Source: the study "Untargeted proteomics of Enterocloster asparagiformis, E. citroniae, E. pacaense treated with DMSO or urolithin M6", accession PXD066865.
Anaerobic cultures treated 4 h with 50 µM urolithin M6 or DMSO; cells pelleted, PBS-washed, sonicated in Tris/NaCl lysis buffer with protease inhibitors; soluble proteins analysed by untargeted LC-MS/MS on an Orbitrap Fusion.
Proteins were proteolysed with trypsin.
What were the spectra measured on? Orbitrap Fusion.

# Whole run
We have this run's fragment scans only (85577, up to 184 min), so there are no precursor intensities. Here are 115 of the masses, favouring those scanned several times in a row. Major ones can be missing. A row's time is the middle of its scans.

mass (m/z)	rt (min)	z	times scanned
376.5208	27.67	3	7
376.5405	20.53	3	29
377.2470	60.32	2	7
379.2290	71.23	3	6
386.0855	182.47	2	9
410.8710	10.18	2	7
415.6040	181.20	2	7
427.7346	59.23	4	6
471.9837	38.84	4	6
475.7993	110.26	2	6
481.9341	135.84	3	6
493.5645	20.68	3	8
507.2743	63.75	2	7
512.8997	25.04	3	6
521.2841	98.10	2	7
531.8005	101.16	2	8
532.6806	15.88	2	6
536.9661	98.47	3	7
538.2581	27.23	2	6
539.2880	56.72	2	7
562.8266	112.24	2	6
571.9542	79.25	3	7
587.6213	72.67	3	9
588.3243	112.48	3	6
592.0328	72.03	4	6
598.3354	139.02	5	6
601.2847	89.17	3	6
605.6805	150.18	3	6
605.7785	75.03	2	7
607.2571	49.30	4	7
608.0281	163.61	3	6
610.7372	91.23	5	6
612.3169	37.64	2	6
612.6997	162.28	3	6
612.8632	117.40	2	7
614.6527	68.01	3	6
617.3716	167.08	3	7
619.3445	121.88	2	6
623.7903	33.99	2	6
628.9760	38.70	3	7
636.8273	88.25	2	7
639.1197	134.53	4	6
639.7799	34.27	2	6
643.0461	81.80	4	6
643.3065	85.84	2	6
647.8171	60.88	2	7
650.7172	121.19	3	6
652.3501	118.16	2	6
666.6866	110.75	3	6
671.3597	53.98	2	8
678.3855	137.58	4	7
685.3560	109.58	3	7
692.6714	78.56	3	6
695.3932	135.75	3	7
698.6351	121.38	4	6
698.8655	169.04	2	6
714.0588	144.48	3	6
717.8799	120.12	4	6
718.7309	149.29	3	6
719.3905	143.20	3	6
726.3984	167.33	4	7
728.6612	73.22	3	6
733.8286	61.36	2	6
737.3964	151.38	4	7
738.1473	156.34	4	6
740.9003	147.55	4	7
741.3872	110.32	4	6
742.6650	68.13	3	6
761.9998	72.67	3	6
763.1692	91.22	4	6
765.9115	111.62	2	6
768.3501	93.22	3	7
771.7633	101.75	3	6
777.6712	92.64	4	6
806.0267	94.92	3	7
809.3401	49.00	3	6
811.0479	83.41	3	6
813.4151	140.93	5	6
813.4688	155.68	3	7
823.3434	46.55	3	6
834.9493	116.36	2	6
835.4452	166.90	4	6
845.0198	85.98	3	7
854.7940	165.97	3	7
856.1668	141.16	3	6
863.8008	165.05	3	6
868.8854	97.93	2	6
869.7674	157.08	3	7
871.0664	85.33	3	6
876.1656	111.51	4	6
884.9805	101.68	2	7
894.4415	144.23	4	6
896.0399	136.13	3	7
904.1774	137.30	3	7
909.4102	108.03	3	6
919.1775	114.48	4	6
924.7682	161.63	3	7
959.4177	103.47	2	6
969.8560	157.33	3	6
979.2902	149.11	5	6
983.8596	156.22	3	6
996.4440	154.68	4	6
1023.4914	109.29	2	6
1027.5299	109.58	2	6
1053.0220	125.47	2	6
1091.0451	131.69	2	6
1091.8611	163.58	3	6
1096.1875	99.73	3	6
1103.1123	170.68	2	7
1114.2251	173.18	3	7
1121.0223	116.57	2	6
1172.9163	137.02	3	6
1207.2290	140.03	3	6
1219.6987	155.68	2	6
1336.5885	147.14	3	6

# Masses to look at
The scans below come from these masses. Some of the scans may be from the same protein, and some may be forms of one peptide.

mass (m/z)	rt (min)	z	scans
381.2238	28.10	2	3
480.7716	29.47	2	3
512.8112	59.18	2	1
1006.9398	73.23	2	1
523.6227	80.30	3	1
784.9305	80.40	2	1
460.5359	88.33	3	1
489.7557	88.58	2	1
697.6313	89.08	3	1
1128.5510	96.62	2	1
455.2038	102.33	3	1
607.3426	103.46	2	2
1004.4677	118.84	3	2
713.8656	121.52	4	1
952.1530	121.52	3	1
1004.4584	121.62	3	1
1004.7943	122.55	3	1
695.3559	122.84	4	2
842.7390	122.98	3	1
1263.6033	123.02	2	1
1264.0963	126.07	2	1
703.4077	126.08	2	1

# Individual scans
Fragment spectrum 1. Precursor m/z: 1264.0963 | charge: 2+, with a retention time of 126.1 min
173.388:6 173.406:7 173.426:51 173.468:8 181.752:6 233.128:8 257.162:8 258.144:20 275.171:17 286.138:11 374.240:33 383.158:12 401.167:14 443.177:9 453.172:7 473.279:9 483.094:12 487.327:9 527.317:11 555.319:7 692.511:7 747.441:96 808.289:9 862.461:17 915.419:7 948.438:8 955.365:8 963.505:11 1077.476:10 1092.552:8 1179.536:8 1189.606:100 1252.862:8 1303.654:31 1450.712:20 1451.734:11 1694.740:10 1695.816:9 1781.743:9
Candidate peptides:
#1 GIVN[+0.9840]GIDYDEFNPETDPYIVQK (confidence 0.85)
What each peak is:
* 1189.606 = y10
* 747.441 = y6
* 374.240 = y3
* 1303.654 = y11
* 1450.712 = y12
* 258.144 = y2-NH3
* 862.461 = y7
* 275.171 = y2
* 401.167 = int N[+0.9840]GID
* 527.317 = a6
* 963.505 = y8
* 286.138 = int N[+0.9840]GI
* 1077.476 = b10
* 443.177 = int PETD
* 473.279 = int PYIV
* 487.327 = y4
* 1092.552 = y9
* 257.162 = y2-H2O
* 948.438 = b9
* 555.319 = b6

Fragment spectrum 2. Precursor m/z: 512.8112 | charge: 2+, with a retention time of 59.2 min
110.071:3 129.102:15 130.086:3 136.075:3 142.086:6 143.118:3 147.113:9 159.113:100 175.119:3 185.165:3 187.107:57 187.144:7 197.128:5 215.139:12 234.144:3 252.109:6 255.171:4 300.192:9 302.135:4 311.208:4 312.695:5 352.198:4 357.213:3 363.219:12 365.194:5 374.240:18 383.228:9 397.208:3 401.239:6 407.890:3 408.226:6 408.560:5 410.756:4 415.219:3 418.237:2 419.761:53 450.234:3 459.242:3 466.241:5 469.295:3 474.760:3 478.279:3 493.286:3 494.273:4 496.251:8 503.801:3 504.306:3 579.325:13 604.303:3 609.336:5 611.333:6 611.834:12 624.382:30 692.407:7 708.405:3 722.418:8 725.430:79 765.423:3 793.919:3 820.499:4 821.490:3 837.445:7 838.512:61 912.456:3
Candidate peptides:
#1 SVITIHNLK (confidence 0.99)
What each peak is:
* 159.113 = a2
* 725.430 = y6
* 838.512 = y7
* 187.107 = b2
* 419.761 = y7++
* 624.382 = y5
* 374.240 = y3
* 129.102 = y1-H2O
* 215.139 = int IT
* 363.219 = y6++
* 147.113 = y1
* 300.192 = b3
* 383.228 = b4-H2O
* 187.144 = int IT-CO
* 252.109 = int HN
* 401.239 = b4
* 466.241 = int TIHN
* 197.128 = int IT-H2O
* 365.194 = int IHN
* 312.695 = y5++
* 410.756 = y7-H2O++
* 820.499 = y7-H2O
* 352.198 = int TIH
* 494.273 = y4-NH3
* 821.490 = y7-NH3
* 504.306 = precursor-H2O++ M+1
* 469.295 = y8++
* 110.071 = immonium H
* 503.801 = precursor-H2O++
* 130.086 = y1-NH3
* 493.286 = y4-H2O
* 478.279 = int IHNL
* 357.213 = y3-NH3
* 708.405 = y6-NH3
* 765.423 = b7

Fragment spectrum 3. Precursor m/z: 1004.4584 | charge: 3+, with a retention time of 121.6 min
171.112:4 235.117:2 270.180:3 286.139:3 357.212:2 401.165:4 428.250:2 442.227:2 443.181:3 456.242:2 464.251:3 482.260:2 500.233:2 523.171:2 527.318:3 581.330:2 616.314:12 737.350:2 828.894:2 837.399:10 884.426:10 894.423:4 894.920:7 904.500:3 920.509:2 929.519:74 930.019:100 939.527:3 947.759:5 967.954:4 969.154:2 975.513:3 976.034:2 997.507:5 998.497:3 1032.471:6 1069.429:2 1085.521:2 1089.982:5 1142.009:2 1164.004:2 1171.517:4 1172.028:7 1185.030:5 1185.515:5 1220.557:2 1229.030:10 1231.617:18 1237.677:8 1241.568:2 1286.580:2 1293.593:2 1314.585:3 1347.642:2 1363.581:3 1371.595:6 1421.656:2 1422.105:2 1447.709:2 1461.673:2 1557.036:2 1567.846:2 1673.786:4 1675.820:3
Candidate peptides:
#1 GIVN[+0.9840]GIDYDEFNPETDPHIFQNYNAK (confidence 0.90)
What each peak is:
* 1231.617 = y10
* 616.314 = y10++
* 837.399 = y14++
* 1229.030 = y20++
* 884.426 = y7
* 894.920 = y15++ M+1
* 1172.028 = y19++ M+1
* 1032.471 = y17++
* 1371.595 = y23++
* 997.507 = y8
* 1089.982 = y18++
* 947.759 = y24+++
* 171.112 = b2
* 1673.786 = y14
* 1171.517 = y19++
* 401.165 = int N[+0.9840]GID
* 967.954 = y16++
* 894.423 = y15++
* 286.139 = int N[+0.9840]GI
* 270.180 = b3
* 737.350 = y6
* 442.227 = b5

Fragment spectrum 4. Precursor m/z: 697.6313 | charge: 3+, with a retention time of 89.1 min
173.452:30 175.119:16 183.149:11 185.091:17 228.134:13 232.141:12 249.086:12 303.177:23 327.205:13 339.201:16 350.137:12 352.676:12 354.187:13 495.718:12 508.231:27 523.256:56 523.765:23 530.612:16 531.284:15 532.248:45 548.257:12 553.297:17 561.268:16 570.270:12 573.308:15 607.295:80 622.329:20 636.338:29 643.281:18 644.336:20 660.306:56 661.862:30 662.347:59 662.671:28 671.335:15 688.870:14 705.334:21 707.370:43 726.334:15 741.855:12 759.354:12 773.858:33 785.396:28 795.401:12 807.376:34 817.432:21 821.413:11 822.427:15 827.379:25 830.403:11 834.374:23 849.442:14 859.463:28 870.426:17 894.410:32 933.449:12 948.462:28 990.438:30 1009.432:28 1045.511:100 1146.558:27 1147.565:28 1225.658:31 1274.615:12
Candidate peptides: none found

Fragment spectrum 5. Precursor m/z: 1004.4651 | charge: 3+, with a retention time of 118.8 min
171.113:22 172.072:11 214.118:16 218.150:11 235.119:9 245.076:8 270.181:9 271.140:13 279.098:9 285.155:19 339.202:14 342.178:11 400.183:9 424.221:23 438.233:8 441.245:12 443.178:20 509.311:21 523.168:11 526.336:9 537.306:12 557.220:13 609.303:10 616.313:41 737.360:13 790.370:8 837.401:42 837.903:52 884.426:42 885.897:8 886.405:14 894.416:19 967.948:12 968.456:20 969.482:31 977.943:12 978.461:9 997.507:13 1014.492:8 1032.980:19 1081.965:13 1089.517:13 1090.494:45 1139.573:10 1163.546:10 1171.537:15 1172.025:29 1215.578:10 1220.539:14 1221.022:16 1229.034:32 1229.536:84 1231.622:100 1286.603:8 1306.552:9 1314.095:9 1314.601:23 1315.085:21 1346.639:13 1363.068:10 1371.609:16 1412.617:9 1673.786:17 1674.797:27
Candidate peptides:
#1 GIVNGIDYDEFNPETDPHIFQNYNAK picked at isotope +1 (confidence 0.70)
#2 GIVNGIDYDEFN[+0.9840]PETDPHIFQNYNAK (confidence 0.20)
#3 GIVN[+0.9840]GIDYDEFNPETDPHIFQNYNAK (confidence 0.10)
What each peak is, taking the likeliest candidate:
* 1231.622 = y10
* 1229.536 = y20++ M+1
* 837.903 = y14++ M+1
* 837.401 = y14++
* 884.426 = y7
* 616.313 = y10++
* 1229.034 = y20++
* 1674.797 = y14 M+1
* 1314.601 = y22++ M+1
* 424.221 = b5-NH3
* 171.113 = b2
* 443.178 = int PETD
* 968.456 = y16++ M+1
* 285.155 = int NGI
* 894.416 = y15++
* 1673.786 = y14
* 214.118 = int VN
* 1171.537 = y19++
* 1220.539 = y20-NH3++
* 886.405 = y15-NH3++ M+1
* 271.140 = int VNG
* 1346.639 = y11
* 997.507 = y8
* 737.360 = y6
* 441.245 = b5
* 967.948 = y16++
* 537.306 = b6-NH3
* 172.072 = int NG
* 218.150 = y2
* 523.168 = int DYDE
* 609.303 = y5
* 235.119 = int PH
* 279.098 = int DY
* 270.181 = b3
* 1314.095 = y22++
* 400.183 = int NGID
* 245.076 = int DE
* 885.897 = y15-NH3++

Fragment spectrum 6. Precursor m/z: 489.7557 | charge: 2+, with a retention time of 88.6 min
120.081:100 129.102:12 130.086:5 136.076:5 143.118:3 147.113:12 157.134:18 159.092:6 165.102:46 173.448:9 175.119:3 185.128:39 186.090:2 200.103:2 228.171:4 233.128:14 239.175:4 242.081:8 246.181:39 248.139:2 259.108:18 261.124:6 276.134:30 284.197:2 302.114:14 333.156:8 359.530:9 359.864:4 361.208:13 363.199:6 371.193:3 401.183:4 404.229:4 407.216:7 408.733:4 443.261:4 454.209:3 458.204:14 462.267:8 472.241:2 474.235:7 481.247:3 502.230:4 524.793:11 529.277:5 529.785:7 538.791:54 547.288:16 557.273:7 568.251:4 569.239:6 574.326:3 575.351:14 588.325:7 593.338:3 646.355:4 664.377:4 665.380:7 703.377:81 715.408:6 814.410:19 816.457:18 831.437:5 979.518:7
Candidate peptides:
#1 FQGVWDVK (confidence 0.99)
What each peak is:
* 120.081 = immonium F
* 703.377 = y6
* 246.181 = y2
* 276.134 = b2
* 814.410 = y7-NH3
* 259.108 = b2-NH3
* 547.288 = y4
* 458.204 = int GVWD
* 302.114 = int WD
* 361.208 = y3
* 147.113 = y1
* 129.102 = y1-H2O
* 333.156 = b3
* 407.216 = y7-H2O++
* 159.092 = immonium W
* 831.437 = y7
* 130.086 = y1-NH3
* 529.277 = y4-H2O
* 401.183 = int VWD
* 228.171 = y2-H2O
* 646.355 = y5
* 481.247 = precursor-NH3++
* 248.139 = a2

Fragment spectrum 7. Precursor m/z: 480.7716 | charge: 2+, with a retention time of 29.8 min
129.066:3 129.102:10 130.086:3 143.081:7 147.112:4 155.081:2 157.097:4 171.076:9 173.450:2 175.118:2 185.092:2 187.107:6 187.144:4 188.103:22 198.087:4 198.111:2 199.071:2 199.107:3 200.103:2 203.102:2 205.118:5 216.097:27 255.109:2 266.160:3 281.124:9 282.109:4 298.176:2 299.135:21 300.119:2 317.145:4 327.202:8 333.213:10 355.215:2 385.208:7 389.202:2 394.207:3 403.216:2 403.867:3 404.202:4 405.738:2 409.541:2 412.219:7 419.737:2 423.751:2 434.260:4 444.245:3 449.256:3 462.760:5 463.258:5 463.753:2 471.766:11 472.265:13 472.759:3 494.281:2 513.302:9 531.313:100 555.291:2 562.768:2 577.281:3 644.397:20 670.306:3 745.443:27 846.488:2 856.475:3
Candidate peptides: unknown

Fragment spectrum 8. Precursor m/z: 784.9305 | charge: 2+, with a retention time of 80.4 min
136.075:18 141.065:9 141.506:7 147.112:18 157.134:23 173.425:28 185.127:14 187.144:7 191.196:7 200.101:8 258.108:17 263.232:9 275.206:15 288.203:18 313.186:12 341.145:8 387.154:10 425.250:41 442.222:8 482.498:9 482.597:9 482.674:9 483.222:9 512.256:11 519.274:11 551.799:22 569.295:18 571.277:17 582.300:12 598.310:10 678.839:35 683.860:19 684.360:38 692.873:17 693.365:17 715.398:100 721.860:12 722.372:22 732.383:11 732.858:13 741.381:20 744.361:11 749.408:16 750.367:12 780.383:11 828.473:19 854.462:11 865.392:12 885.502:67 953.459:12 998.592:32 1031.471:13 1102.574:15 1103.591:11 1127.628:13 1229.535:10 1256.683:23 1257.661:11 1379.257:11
Candidate peptides:
#1 ALQEELGLPVDEKK (confidence 0.99)
What each peak is:
* 715.398 = y6
* 885.502 = y8
* 684.360 = b6
* 998.592 = y9
* 1256.683 = y11
* 157.134 = a2
* 741.381 = b7
* 683.860 = y12-H2O++
* 828.473 = y7
* 569.295 = int PVDEK
* 147.112 = y1
* 571.277 = b5
* 692.873 = y12++
* 258.108 = int QE
* 749.408 = y13++
* 275.206 = y2
* 185.127 = b2
* 1127.628 = y10
* 313.186 = b3
* 519.274 = y4
* 854.462 = b8
* 442.222 = b4

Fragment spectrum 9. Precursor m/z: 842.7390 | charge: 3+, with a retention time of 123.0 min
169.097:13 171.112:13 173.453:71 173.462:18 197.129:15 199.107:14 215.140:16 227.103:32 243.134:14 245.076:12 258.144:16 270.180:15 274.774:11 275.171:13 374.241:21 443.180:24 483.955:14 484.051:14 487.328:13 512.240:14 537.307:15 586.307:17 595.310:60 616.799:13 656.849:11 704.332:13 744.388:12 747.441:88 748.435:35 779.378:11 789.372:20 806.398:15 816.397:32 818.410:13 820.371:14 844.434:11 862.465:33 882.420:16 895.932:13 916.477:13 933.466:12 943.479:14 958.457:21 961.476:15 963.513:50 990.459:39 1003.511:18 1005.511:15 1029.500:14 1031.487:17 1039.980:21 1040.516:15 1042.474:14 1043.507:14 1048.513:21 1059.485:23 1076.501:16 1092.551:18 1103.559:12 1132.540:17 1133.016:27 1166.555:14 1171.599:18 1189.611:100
Against scan 1, the neutral mass is about 0.98 Da lighter. Recurring here: scan 1's y2, y3, y4, y6, y7, y8, y9 and y10. Shifted by that mass: scan 1's b10 to 1076.501.
Candidate peptides:
#1 GIVNGIDYDEFNPETDPYIVQK (confidence 0.99)
What each peak is:
* 1189.611 = y10
* 747.441 = y6
* 595.310 = y10++
* 963.513 = y8
* 862.465 = y7
* 443.180 = int PETD
* 374.241 = y3
* 1092.551 = y9
* 1171.599 = y10-H2O
* 586.307 = y10-H2O++
* 1076.501 = b10
* 258.144 = y2-NH3
* 270.180 = b3
* 537.307 = b6-NH3
* 1043.507 = y17++
* 487.328 = y4
* 171.112 = b2
* 275.171 = y2

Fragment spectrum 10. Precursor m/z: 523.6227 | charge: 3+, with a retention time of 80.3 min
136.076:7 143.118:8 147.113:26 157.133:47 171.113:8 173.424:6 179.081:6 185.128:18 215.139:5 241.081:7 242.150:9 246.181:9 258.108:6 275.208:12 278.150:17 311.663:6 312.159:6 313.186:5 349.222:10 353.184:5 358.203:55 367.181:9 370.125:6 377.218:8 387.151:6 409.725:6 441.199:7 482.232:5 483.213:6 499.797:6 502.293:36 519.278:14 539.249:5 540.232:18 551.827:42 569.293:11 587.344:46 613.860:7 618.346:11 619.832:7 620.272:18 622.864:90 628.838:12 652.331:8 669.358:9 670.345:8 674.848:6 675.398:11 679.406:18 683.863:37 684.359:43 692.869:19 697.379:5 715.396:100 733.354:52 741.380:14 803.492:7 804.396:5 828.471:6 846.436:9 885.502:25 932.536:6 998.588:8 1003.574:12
Same neutral mass as scan 8, at another charge and at about the same time. The peaks in common include scan 8's b7, y1, y2, y4, y6, y8, y9 and y12++.
Candidate peptides:
#1 ALQEELGLPVDEKK (confidence 0.99)
What each peak is:
* 715.396 = y6
* 358.203 = y6++
* 157.133 = a2
* 684.359 = b6
* 683.863 = y12-H2O++
* 147.113 = y1
* 885.502 = y8
* 692.869 = y12++
* 185.128 = b2
* 519.278 = y4
* 741.380 = b7
* 628.838 = y11++
* 275.208 = y2
* 569.293 = int PVDEK
* 618.346 = y5
* 242.150 = int LQ
* 143.118 = int LG-CO
* 998.588 = y9
* 171.113 = int LG
* 619.832 = y11-H2O++
* 441.199 = int PVDE
* 258.108 = int QE
* 387.151 = int QEE
* 499.797 = y9++
* 313.186 = b3

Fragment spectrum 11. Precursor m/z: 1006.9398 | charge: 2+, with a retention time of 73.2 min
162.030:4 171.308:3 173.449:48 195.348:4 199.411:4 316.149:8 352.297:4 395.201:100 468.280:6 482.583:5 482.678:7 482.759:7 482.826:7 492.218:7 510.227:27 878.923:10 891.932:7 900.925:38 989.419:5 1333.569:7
Candidate peptides: unassigned

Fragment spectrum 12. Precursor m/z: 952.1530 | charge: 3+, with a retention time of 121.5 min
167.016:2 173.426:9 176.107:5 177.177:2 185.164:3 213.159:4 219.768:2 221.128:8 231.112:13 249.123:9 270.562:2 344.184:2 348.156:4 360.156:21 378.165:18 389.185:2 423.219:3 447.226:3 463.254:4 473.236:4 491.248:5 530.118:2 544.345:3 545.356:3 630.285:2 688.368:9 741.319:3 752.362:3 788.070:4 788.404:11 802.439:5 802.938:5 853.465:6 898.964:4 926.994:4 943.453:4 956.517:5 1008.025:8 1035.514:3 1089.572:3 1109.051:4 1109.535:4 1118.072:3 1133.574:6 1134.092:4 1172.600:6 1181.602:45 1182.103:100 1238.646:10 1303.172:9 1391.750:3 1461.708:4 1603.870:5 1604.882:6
Candidate peptides:
#1 FTELPSYYFTPDKLEAYKDGNLLK picked at isotope +2 (confidence 0.90)
What each peak is:
* 1182.103 = y20++ M+1
* 1181.602 = y20++
* 360.156 = b3-H2O
* 378.165 = b3
* 231.112 = b2-H2O
* 249.123 = b2
* 221.128 = a2
* 1008.025 = y17++
* 1133.574 = y10-NH3
* 1172.600 = y20-H2O++
* 1604.882 = y14 M+1
* 802.938 = y14++ M+1
* 1603.870 = y14
* 491.248 = b4
* 802.439 = y14++
* 943.453 = b16-NH3++
* 348.156 = int PSY
* 473.236 = b4-H2O
* 463.254 = a4
* 544.345 = y5
* 344.184 = int TEL

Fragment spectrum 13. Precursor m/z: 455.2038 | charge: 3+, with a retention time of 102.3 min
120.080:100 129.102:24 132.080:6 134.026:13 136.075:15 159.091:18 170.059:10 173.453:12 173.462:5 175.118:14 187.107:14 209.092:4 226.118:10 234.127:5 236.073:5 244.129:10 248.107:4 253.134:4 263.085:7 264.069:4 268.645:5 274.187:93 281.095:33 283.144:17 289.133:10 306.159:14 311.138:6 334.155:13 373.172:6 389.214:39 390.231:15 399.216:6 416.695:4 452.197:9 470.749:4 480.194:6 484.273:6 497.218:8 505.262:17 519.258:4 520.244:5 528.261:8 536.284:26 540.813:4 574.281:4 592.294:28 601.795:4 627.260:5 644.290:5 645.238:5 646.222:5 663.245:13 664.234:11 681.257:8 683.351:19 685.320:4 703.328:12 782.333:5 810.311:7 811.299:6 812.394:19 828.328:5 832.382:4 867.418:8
Candidate peptides:
#1 C[+58.0055]FDKEFFDVR (confidence 0.90)
What each peak is:
* 120.080 = immonium F
* 274.187 = y2
* 389.214 = y3
* 281.095 = a2
* 536.284 = y4
* 812.394 = y6
* 683.351 = y5
* 175.118 = y1
* 134.026 = a1
* 663.245 = b5-H2O
* 664.234 = b5-NH3
* 244.129 = int DK
* 681.257 = b5
* 528.261 = y8++
* 810.311 = b6-H2O
* 373.172 = int DKE
* 811.299 = b6-NH3
* 268.645 = y4++
* 828.328 = b6
* 520.244 = int FDKE
* 519.258 = y4-NH3
* 470.749 = y7++
* 601.795 = y9++

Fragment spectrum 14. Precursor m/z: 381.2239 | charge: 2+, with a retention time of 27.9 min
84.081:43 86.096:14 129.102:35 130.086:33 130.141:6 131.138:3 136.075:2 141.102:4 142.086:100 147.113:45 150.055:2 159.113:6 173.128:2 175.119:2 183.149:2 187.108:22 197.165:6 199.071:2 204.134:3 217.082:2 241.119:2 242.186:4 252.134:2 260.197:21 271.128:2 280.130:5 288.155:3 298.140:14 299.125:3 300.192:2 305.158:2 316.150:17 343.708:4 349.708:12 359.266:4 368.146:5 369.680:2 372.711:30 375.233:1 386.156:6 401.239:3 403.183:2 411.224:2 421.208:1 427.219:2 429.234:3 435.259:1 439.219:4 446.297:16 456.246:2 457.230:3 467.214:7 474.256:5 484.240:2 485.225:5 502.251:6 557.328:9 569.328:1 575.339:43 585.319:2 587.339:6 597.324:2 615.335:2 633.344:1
Candidate peptides: no peptide assigned

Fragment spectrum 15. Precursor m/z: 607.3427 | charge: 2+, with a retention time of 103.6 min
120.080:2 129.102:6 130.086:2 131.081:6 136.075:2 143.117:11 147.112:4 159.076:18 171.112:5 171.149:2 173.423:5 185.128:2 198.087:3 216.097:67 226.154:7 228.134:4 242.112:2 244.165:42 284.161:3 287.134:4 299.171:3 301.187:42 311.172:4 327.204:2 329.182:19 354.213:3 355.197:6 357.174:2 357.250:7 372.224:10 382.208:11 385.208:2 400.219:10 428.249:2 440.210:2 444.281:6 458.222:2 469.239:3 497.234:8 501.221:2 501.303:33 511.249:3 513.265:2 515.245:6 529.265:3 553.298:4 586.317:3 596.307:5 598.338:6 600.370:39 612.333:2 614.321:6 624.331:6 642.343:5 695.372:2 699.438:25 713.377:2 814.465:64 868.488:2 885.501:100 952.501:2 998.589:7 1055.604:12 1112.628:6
Candidate peptides:
#1 TGGLADVVGSLPK (confidence 0.99)
What each peak is:
* 885.501 = y9
* 216.097 = b3
* 814.465 = y8
* 244.165 = y2
* 301.187 = a4
* 600.370 = y6
* 501.303 = y5
* 699.438 = y7
* 329.182 = b4
* 159.076 = b2
* 1055.604 = y11
* 382.208 = b5-H2O
* 143.117 = int GL-CO
* 372.224 = a5
* 400.219 = b5
* 497.234 = b6-H2O
* 357.250 = y3
* 226.154 = y2-H2O
* 998.589 = y10
* 129.102 = y1-H2O
* 131.081 = a2
* 1112.628 = y12
* 355.197 = int GSLP
* 444.281 = y4
* 515.245 = b6
* 598.338 = precursor-H2O++
* 171.112 = int GL
* 596.307 = b7-H2O
* 228.134 = int GGL
* 147.112 = y1
* 311.172 = b4-H2O
* 299.171 = int GGLA
* 198.087 = b3-H2O
* 952.501 = b11-H2O
* 357.174 = int GLAD
* 713.377 = b8
* 385.208 = int ADVV
* 185.128 = int LA
* 130.086 = y1-NH3
* 695.372 = b8-H2O

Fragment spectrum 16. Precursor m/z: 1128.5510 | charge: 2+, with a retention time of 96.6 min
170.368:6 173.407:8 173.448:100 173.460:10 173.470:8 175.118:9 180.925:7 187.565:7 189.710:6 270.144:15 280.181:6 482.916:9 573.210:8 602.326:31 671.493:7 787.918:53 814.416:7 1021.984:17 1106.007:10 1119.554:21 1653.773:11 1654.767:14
Candidate peptides: no peptide assigned

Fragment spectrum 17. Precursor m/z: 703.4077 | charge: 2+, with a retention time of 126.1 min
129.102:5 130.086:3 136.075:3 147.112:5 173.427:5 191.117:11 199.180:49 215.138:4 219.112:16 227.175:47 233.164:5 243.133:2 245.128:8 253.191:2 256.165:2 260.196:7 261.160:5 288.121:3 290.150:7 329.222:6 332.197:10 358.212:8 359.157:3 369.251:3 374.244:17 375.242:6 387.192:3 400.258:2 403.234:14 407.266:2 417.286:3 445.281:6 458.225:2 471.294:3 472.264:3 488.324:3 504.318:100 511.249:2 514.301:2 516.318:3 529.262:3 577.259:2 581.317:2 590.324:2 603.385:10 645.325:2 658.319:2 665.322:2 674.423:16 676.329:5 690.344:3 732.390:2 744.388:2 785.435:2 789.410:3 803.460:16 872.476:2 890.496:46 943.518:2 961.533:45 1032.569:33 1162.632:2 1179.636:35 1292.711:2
Candidate peptides:
#1 ILFAASEAVPFIK (confidence 0.99)
What each peak is:
* 504.318 = y4
* 199.180 = a2
* 227.175 = b2
* 890.496 = y8
* 961.533 = y9
* 1179.636 = y11
* 1032.569 = y10
* 374.244 = b3
* 674.423 = y6
* 219.112 = int FA
* 803.460 = y7
* 403.234 = int LFAA
* 191.117 = int FA-CO
* 332.197 = int LFA
* 603.385 = y5
* 358.212 = int PFI
* 245.128 = int PF
* 290.150 = int FAA
* 260.196 = y2
* 445.281 = b4
* 147.112 = y1
* 233.164 = int LF-CO
* 129.102 = y1-H2O
* 261.160 = int LF
* 488.324 = a5
* 417.286 = a4
* 359.157 = int AASE
* 472.264 = y9-H2O++
* 516.318 = b5
* 130.086 = y1-NH3
* 590.324 = y11++
* 1292.711 = y12
* 581.317 = y11-H2O++
* 407.266 = y3
* 943.518 = y9-H2O
* 732.390 = b7

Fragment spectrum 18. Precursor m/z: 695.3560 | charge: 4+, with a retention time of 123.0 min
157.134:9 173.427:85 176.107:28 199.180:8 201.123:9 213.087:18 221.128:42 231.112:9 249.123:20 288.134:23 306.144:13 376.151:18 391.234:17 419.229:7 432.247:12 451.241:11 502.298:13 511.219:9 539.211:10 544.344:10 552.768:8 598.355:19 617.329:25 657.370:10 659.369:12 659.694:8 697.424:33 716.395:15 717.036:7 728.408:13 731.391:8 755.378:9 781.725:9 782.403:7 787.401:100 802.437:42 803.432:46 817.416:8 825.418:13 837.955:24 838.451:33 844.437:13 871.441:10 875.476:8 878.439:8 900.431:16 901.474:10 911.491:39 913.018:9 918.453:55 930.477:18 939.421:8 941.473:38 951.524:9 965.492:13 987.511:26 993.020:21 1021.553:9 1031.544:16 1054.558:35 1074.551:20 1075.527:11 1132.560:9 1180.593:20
Candidate peptides:
#1 FTGLPDYYFAPDKLEAYKDGNLLK (confidence 0.90)
What each peak is:
* 787.401 = y20+++
* 802.437 = y14++
* 221.128 = a2
* 911.491 = y16++
* 838.451 = y15++ M+1
* 837.955 = y15++
* 288.134 = b3-H2O
* 993.020 = y17++
* 1180.593 = y20++
* 1074.551 = y18++
* 249.123 = b2
* 376.151 = int PDY
* 391.234 = a4
* 306.144 = b3
* 659.369 = y6
* 544.344 = y5
* 539.211 = int PDYY
* 231.112 = b2-H2O
* 939.421 = b8-H2O
* 419.229 = b4

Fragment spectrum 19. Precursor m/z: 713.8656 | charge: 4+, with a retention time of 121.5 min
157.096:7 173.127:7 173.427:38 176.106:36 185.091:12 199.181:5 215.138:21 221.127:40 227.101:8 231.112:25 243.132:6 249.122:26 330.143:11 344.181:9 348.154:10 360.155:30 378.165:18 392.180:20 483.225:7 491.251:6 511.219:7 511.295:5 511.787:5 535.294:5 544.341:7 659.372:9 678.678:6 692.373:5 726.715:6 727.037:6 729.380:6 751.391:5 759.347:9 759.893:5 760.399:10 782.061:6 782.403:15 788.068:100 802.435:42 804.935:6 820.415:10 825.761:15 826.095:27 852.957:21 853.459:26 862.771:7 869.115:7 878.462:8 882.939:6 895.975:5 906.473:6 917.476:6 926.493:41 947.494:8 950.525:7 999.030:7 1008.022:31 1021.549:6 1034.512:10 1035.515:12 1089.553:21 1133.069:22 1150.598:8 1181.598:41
Candidate peptides:
#1 FTELPSYYFTPDKLEAYKDGNLLK (confidence 0.99)
What each peak is:
* 788.068 = y20+++
* 802.435 = y14++
* 1181.598 = y20++
* 926.493 = y16++
* 221.127 = a2
* 1008.022 = y17++
* 360.155 = b3-H2O
* 826.095 = y21+++ M+1
* 249.122 = b2
* 853.459 = y15++ M+1
* 231.112 = b2-H2O
* 1133.069 = y19++
* 1089.553 = y18++
* 852.957 = y15++
* 215.138 = int EL-CO
* 378.165 = b3
* 825.761 = y21+++
* 185.091 = int PS
* 330.143 = int PSY-H2O
* 348.154 = int PSY
* 659.372 = y6
* 344.181 = int TEL
* 1150.598 = y10
* 511.219 = int PSYY
* 544.341 = y5
* 999.030 = y17-H2O++
* 157.096 = int PS-CO
* 950.525 = y8
* 243.132 = int EL
* 726.715 = y18+++
* 491.251 = b4
* 917.476 = y16-H2O++
* 535.294 = y14+++

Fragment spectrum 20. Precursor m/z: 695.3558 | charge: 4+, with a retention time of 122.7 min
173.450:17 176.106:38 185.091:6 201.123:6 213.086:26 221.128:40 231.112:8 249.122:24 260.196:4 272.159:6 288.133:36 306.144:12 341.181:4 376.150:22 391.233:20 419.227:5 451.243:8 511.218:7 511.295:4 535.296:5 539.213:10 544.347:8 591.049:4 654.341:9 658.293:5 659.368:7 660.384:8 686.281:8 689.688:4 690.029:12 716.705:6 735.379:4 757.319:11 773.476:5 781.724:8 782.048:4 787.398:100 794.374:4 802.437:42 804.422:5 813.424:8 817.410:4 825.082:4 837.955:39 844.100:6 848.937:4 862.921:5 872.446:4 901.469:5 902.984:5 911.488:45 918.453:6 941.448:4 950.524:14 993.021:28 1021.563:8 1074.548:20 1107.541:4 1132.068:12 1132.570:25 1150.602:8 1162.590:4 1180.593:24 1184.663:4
The same precursor as scan 18 and at about the same time. Shared peaks include that scan's y6, y14++, y15++, y16++, y17++, y18++, y20++ and y20+++.
Candidate peptides:
#1 FTGLPDYYFAPDKLEAYKDGNLLK (confidence 0.99)
What each peak is:
* 787.398 = y20+++
* 911.488 = y16++
* 802.437 = y14++
* 221.128 = a2
* 837.955 = y15++
* 288.133 = b3-H2O
* 993.021 = y17++
* 213.086 = int PD
* 1132.570 = y19++ M+1
* 249.122 = b2
* 1180.593 = y20++
* 376.150 = int PDY
* 1074.548 = y18++
* 391.233 = a4
* 950.524 = y8
* 306.144 = b3
* 1132.068 = y19++
* 757.319 = int PDYYFA
* 539.213 = int PDYY
* 654.341 = int PDKLEA
* 1021.563 = y9
* 231.112 = b2-H2O
* 1150.602 = y10
* 686.281 = int PDYYF
* 544.347 = y5
* 659.368 = y6
* 844.100 = y22+++
* 716.705 = y18+++
* 185.091 = int PD-CO
* 272.159 = int TGL
* 902.984 = y16-NH3++
* 419.227 = b4
* 535.296 = y14+++
* 825.082 = y21+++
* 511.295 = y9++
* 260.196 = y2
* 341.181 = int PDK
* 794.374 = b7

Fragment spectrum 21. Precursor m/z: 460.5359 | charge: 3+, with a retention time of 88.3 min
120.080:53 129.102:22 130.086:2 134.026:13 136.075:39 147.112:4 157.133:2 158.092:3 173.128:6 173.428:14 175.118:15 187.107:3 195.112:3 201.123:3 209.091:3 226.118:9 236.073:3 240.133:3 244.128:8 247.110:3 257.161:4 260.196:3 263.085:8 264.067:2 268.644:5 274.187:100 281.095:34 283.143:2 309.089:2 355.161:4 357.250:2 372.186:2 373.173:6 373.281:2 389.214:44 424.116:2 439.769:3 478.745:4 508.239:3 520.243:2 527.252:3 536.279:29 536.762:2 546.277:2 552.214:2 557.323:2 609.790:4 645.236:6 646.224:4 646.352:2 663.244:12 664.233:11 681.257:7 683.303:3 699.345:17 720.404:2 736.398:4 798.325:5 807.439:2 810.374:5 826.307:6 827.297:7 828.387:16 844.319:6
Candidate peptides:
#1 C[+58.0055]FDKEYFDVR (confidence 0.90)
What each peak is:
* 274.187 = y2
* 120.080 = immonium F
* 389.214 = y3
* 136.075 = immonium Y
* 281.095 = a2
* 536.279 = y4
* 699.345 = y5
* 828.387 = y6
* 175.118 = y1
* 134.026 = a1
* 663.244 = b5-H2O
* 664.233 = b5-NH3
* 244.128 = int DK
* 827.297 = b6-NH3
* 681.257 = b5
* 826.307 = b6-H2O
* 844.319 = b6
* 373.173 = int DKE
* 268.644 = y4++
* 810.374 = y6-H2O
* 478.745 = y7++
* 355.161 = int DKE-H2O
* 609.790 = y9++
* 257.161 = y2-NH3
* 195.112 = y3++
* 527.252 = y8-H2O++
* 158.092 = y1-NH3
* 424.116 = b3
* 520.243 = int FDKE
* 309.089 = b2
* 372.186 = y3-NH3
* 552.214 = b4

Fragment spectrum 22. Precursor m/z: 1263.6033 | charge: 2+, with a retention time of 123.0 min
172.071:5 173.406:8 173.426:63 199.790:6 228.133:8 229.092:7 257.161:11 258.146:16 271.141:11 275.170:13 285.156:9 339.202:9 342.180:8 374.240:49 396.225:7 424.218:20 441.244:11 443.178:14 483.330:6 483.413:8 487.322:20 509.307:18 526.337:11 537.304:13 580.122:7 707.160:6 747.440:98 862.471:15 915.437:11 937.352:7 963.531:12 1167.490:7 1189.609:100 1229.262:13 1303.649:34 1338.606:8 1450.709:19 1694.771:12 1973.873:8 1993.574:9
Same neutral mass as scan 9, in a different charge state and at about the same time. The peaks in common include that scan's y2, y3, y4, y6, y7 and y10.
Candidate peptides:
#1 GIVNGIDYDEFNPETDPYIVQK (confidence 0.99)
What each peak is:
* 1189.609 = y10
* 747.440 = y6
* 374.240 = y3
* 1303.649 = y11
* 424.218 = b5-NH3
* 487.322 = y4
* 1450.709 = y12
* 258.146 = y2-NH3
* 862.471 = y7
* 443.178 = int PETD
* 275.170 = y2
* 537.304 = b6-NH3
* 1694.771 = y14
* 441.244 = b5
* 257.161 = y2-H2O
* 271.141 = int VNG
* 285.156 = int NGI
* 228.133 = int VQ
* 172.071 = int NG

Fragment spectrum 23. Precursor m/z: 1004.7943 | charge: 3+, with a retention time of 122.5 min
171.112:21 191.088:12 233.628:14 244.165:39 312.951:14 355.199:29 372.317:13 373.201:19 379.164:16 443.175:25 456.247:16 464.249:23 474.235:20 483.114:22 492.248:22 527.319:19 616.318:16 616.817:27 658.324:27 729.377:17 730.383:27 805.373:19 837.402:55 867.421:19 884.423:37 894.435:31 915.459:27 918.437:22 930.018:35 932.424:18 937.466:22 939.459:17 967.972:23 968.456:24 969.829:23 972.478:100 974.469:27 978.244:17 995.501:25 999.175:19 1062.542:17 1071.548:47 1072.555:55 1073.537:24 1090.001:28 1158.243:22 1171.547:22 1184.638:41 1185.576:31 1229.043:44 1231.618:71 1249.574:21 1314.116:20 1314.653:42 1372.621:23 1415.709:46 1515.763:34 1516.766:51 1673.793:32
Candidate peptides:
#1 GIVN[+0.9840]GIDYDEFNPETDPHIFQNYNAK picked at isotope +1 (confidence 0.90)
What each peak is:
* 1231.618 = y10
* 837.402 = y14++
* 1229.043 = y20++
* 884.423 = y7
* 1673.793 = y14
* 894.435 = y15++
* 1090.001 = y18++
* 616.817 = y10++ M+1
* 967.972 = y16++
* 171.112 = b2
* 616.318 = y10++

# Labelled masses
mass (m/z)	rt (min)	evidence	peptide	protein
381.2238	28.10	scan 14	unknown	-
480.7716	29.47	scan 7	unknown	-
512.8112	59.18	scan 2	SVITIHNLK	glgA
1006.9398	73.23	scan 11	unknown	-
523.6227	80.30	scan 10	ALQEELGLPVDEKK	a variant or close relative of glgA
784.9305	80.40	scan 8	ALQEELGLPVDEKK	a variant or close relative of glgA
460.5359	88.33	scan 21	C[+58.0055]FDKEYFDVR	a variant or close relative of glgA
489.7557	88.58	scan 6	FQGVWDVK	glgA
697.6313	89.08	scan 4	unknown	-
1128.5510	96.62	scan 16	unknown	-
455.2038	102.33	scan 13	C[+58.0055]FDKEFFDVR	glgA
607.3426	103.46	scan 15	TGGLADVVGSLPK	glgA
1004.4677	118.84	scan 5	GIVNGIDYDEFNPETDPHIFQNYNAK picked at isotope +1 (uncertain)	glgA
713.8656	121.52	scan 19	FTELPSYYFTPDKLEAYKDGNLLK	a variant or close relative of glgA
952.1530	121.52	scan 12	FTELPSYYFTPDKLEAYKDGNLLK picked at isotope +2	a variant or close relative of glgA
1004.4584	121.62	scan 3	GIVN[+0.9840]GIDYDEFNPETDPHIFQNYNAK	glgA
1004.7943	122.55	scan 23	GIVN[+0.9840]GIDYDEFNPETDPHIFQNYNAK picked at isotope +1	glgA
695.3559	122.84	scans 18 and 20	FTGLPDYYFAPDKLEAYKDGNLLK	glgA
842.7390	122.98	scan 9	GIVNGIDYDEFNPETDPYIVQK	a variant or close relative of glgA
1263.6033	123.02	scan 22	GIVNGIDYDEFNPETDPYIVQK	a variant or close relative of glgA
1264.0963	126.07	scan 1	GIVN[+0.9840]GIDYDEFNPETDPYIVQK	a variant or close relative of glgA
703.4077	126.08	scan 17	ILFAASEAVPFIK	glgA

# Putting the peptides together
- Scans 1, 2, 3, 5, 6, 8, 9, 10, 12, 13, 15, 17, 18, 19, 20, 21, 22 and 23: 11 peptides of Glycogen synthase (glgA, A0ABV2FST3, Enterocloster citroniae) or of its close relatives.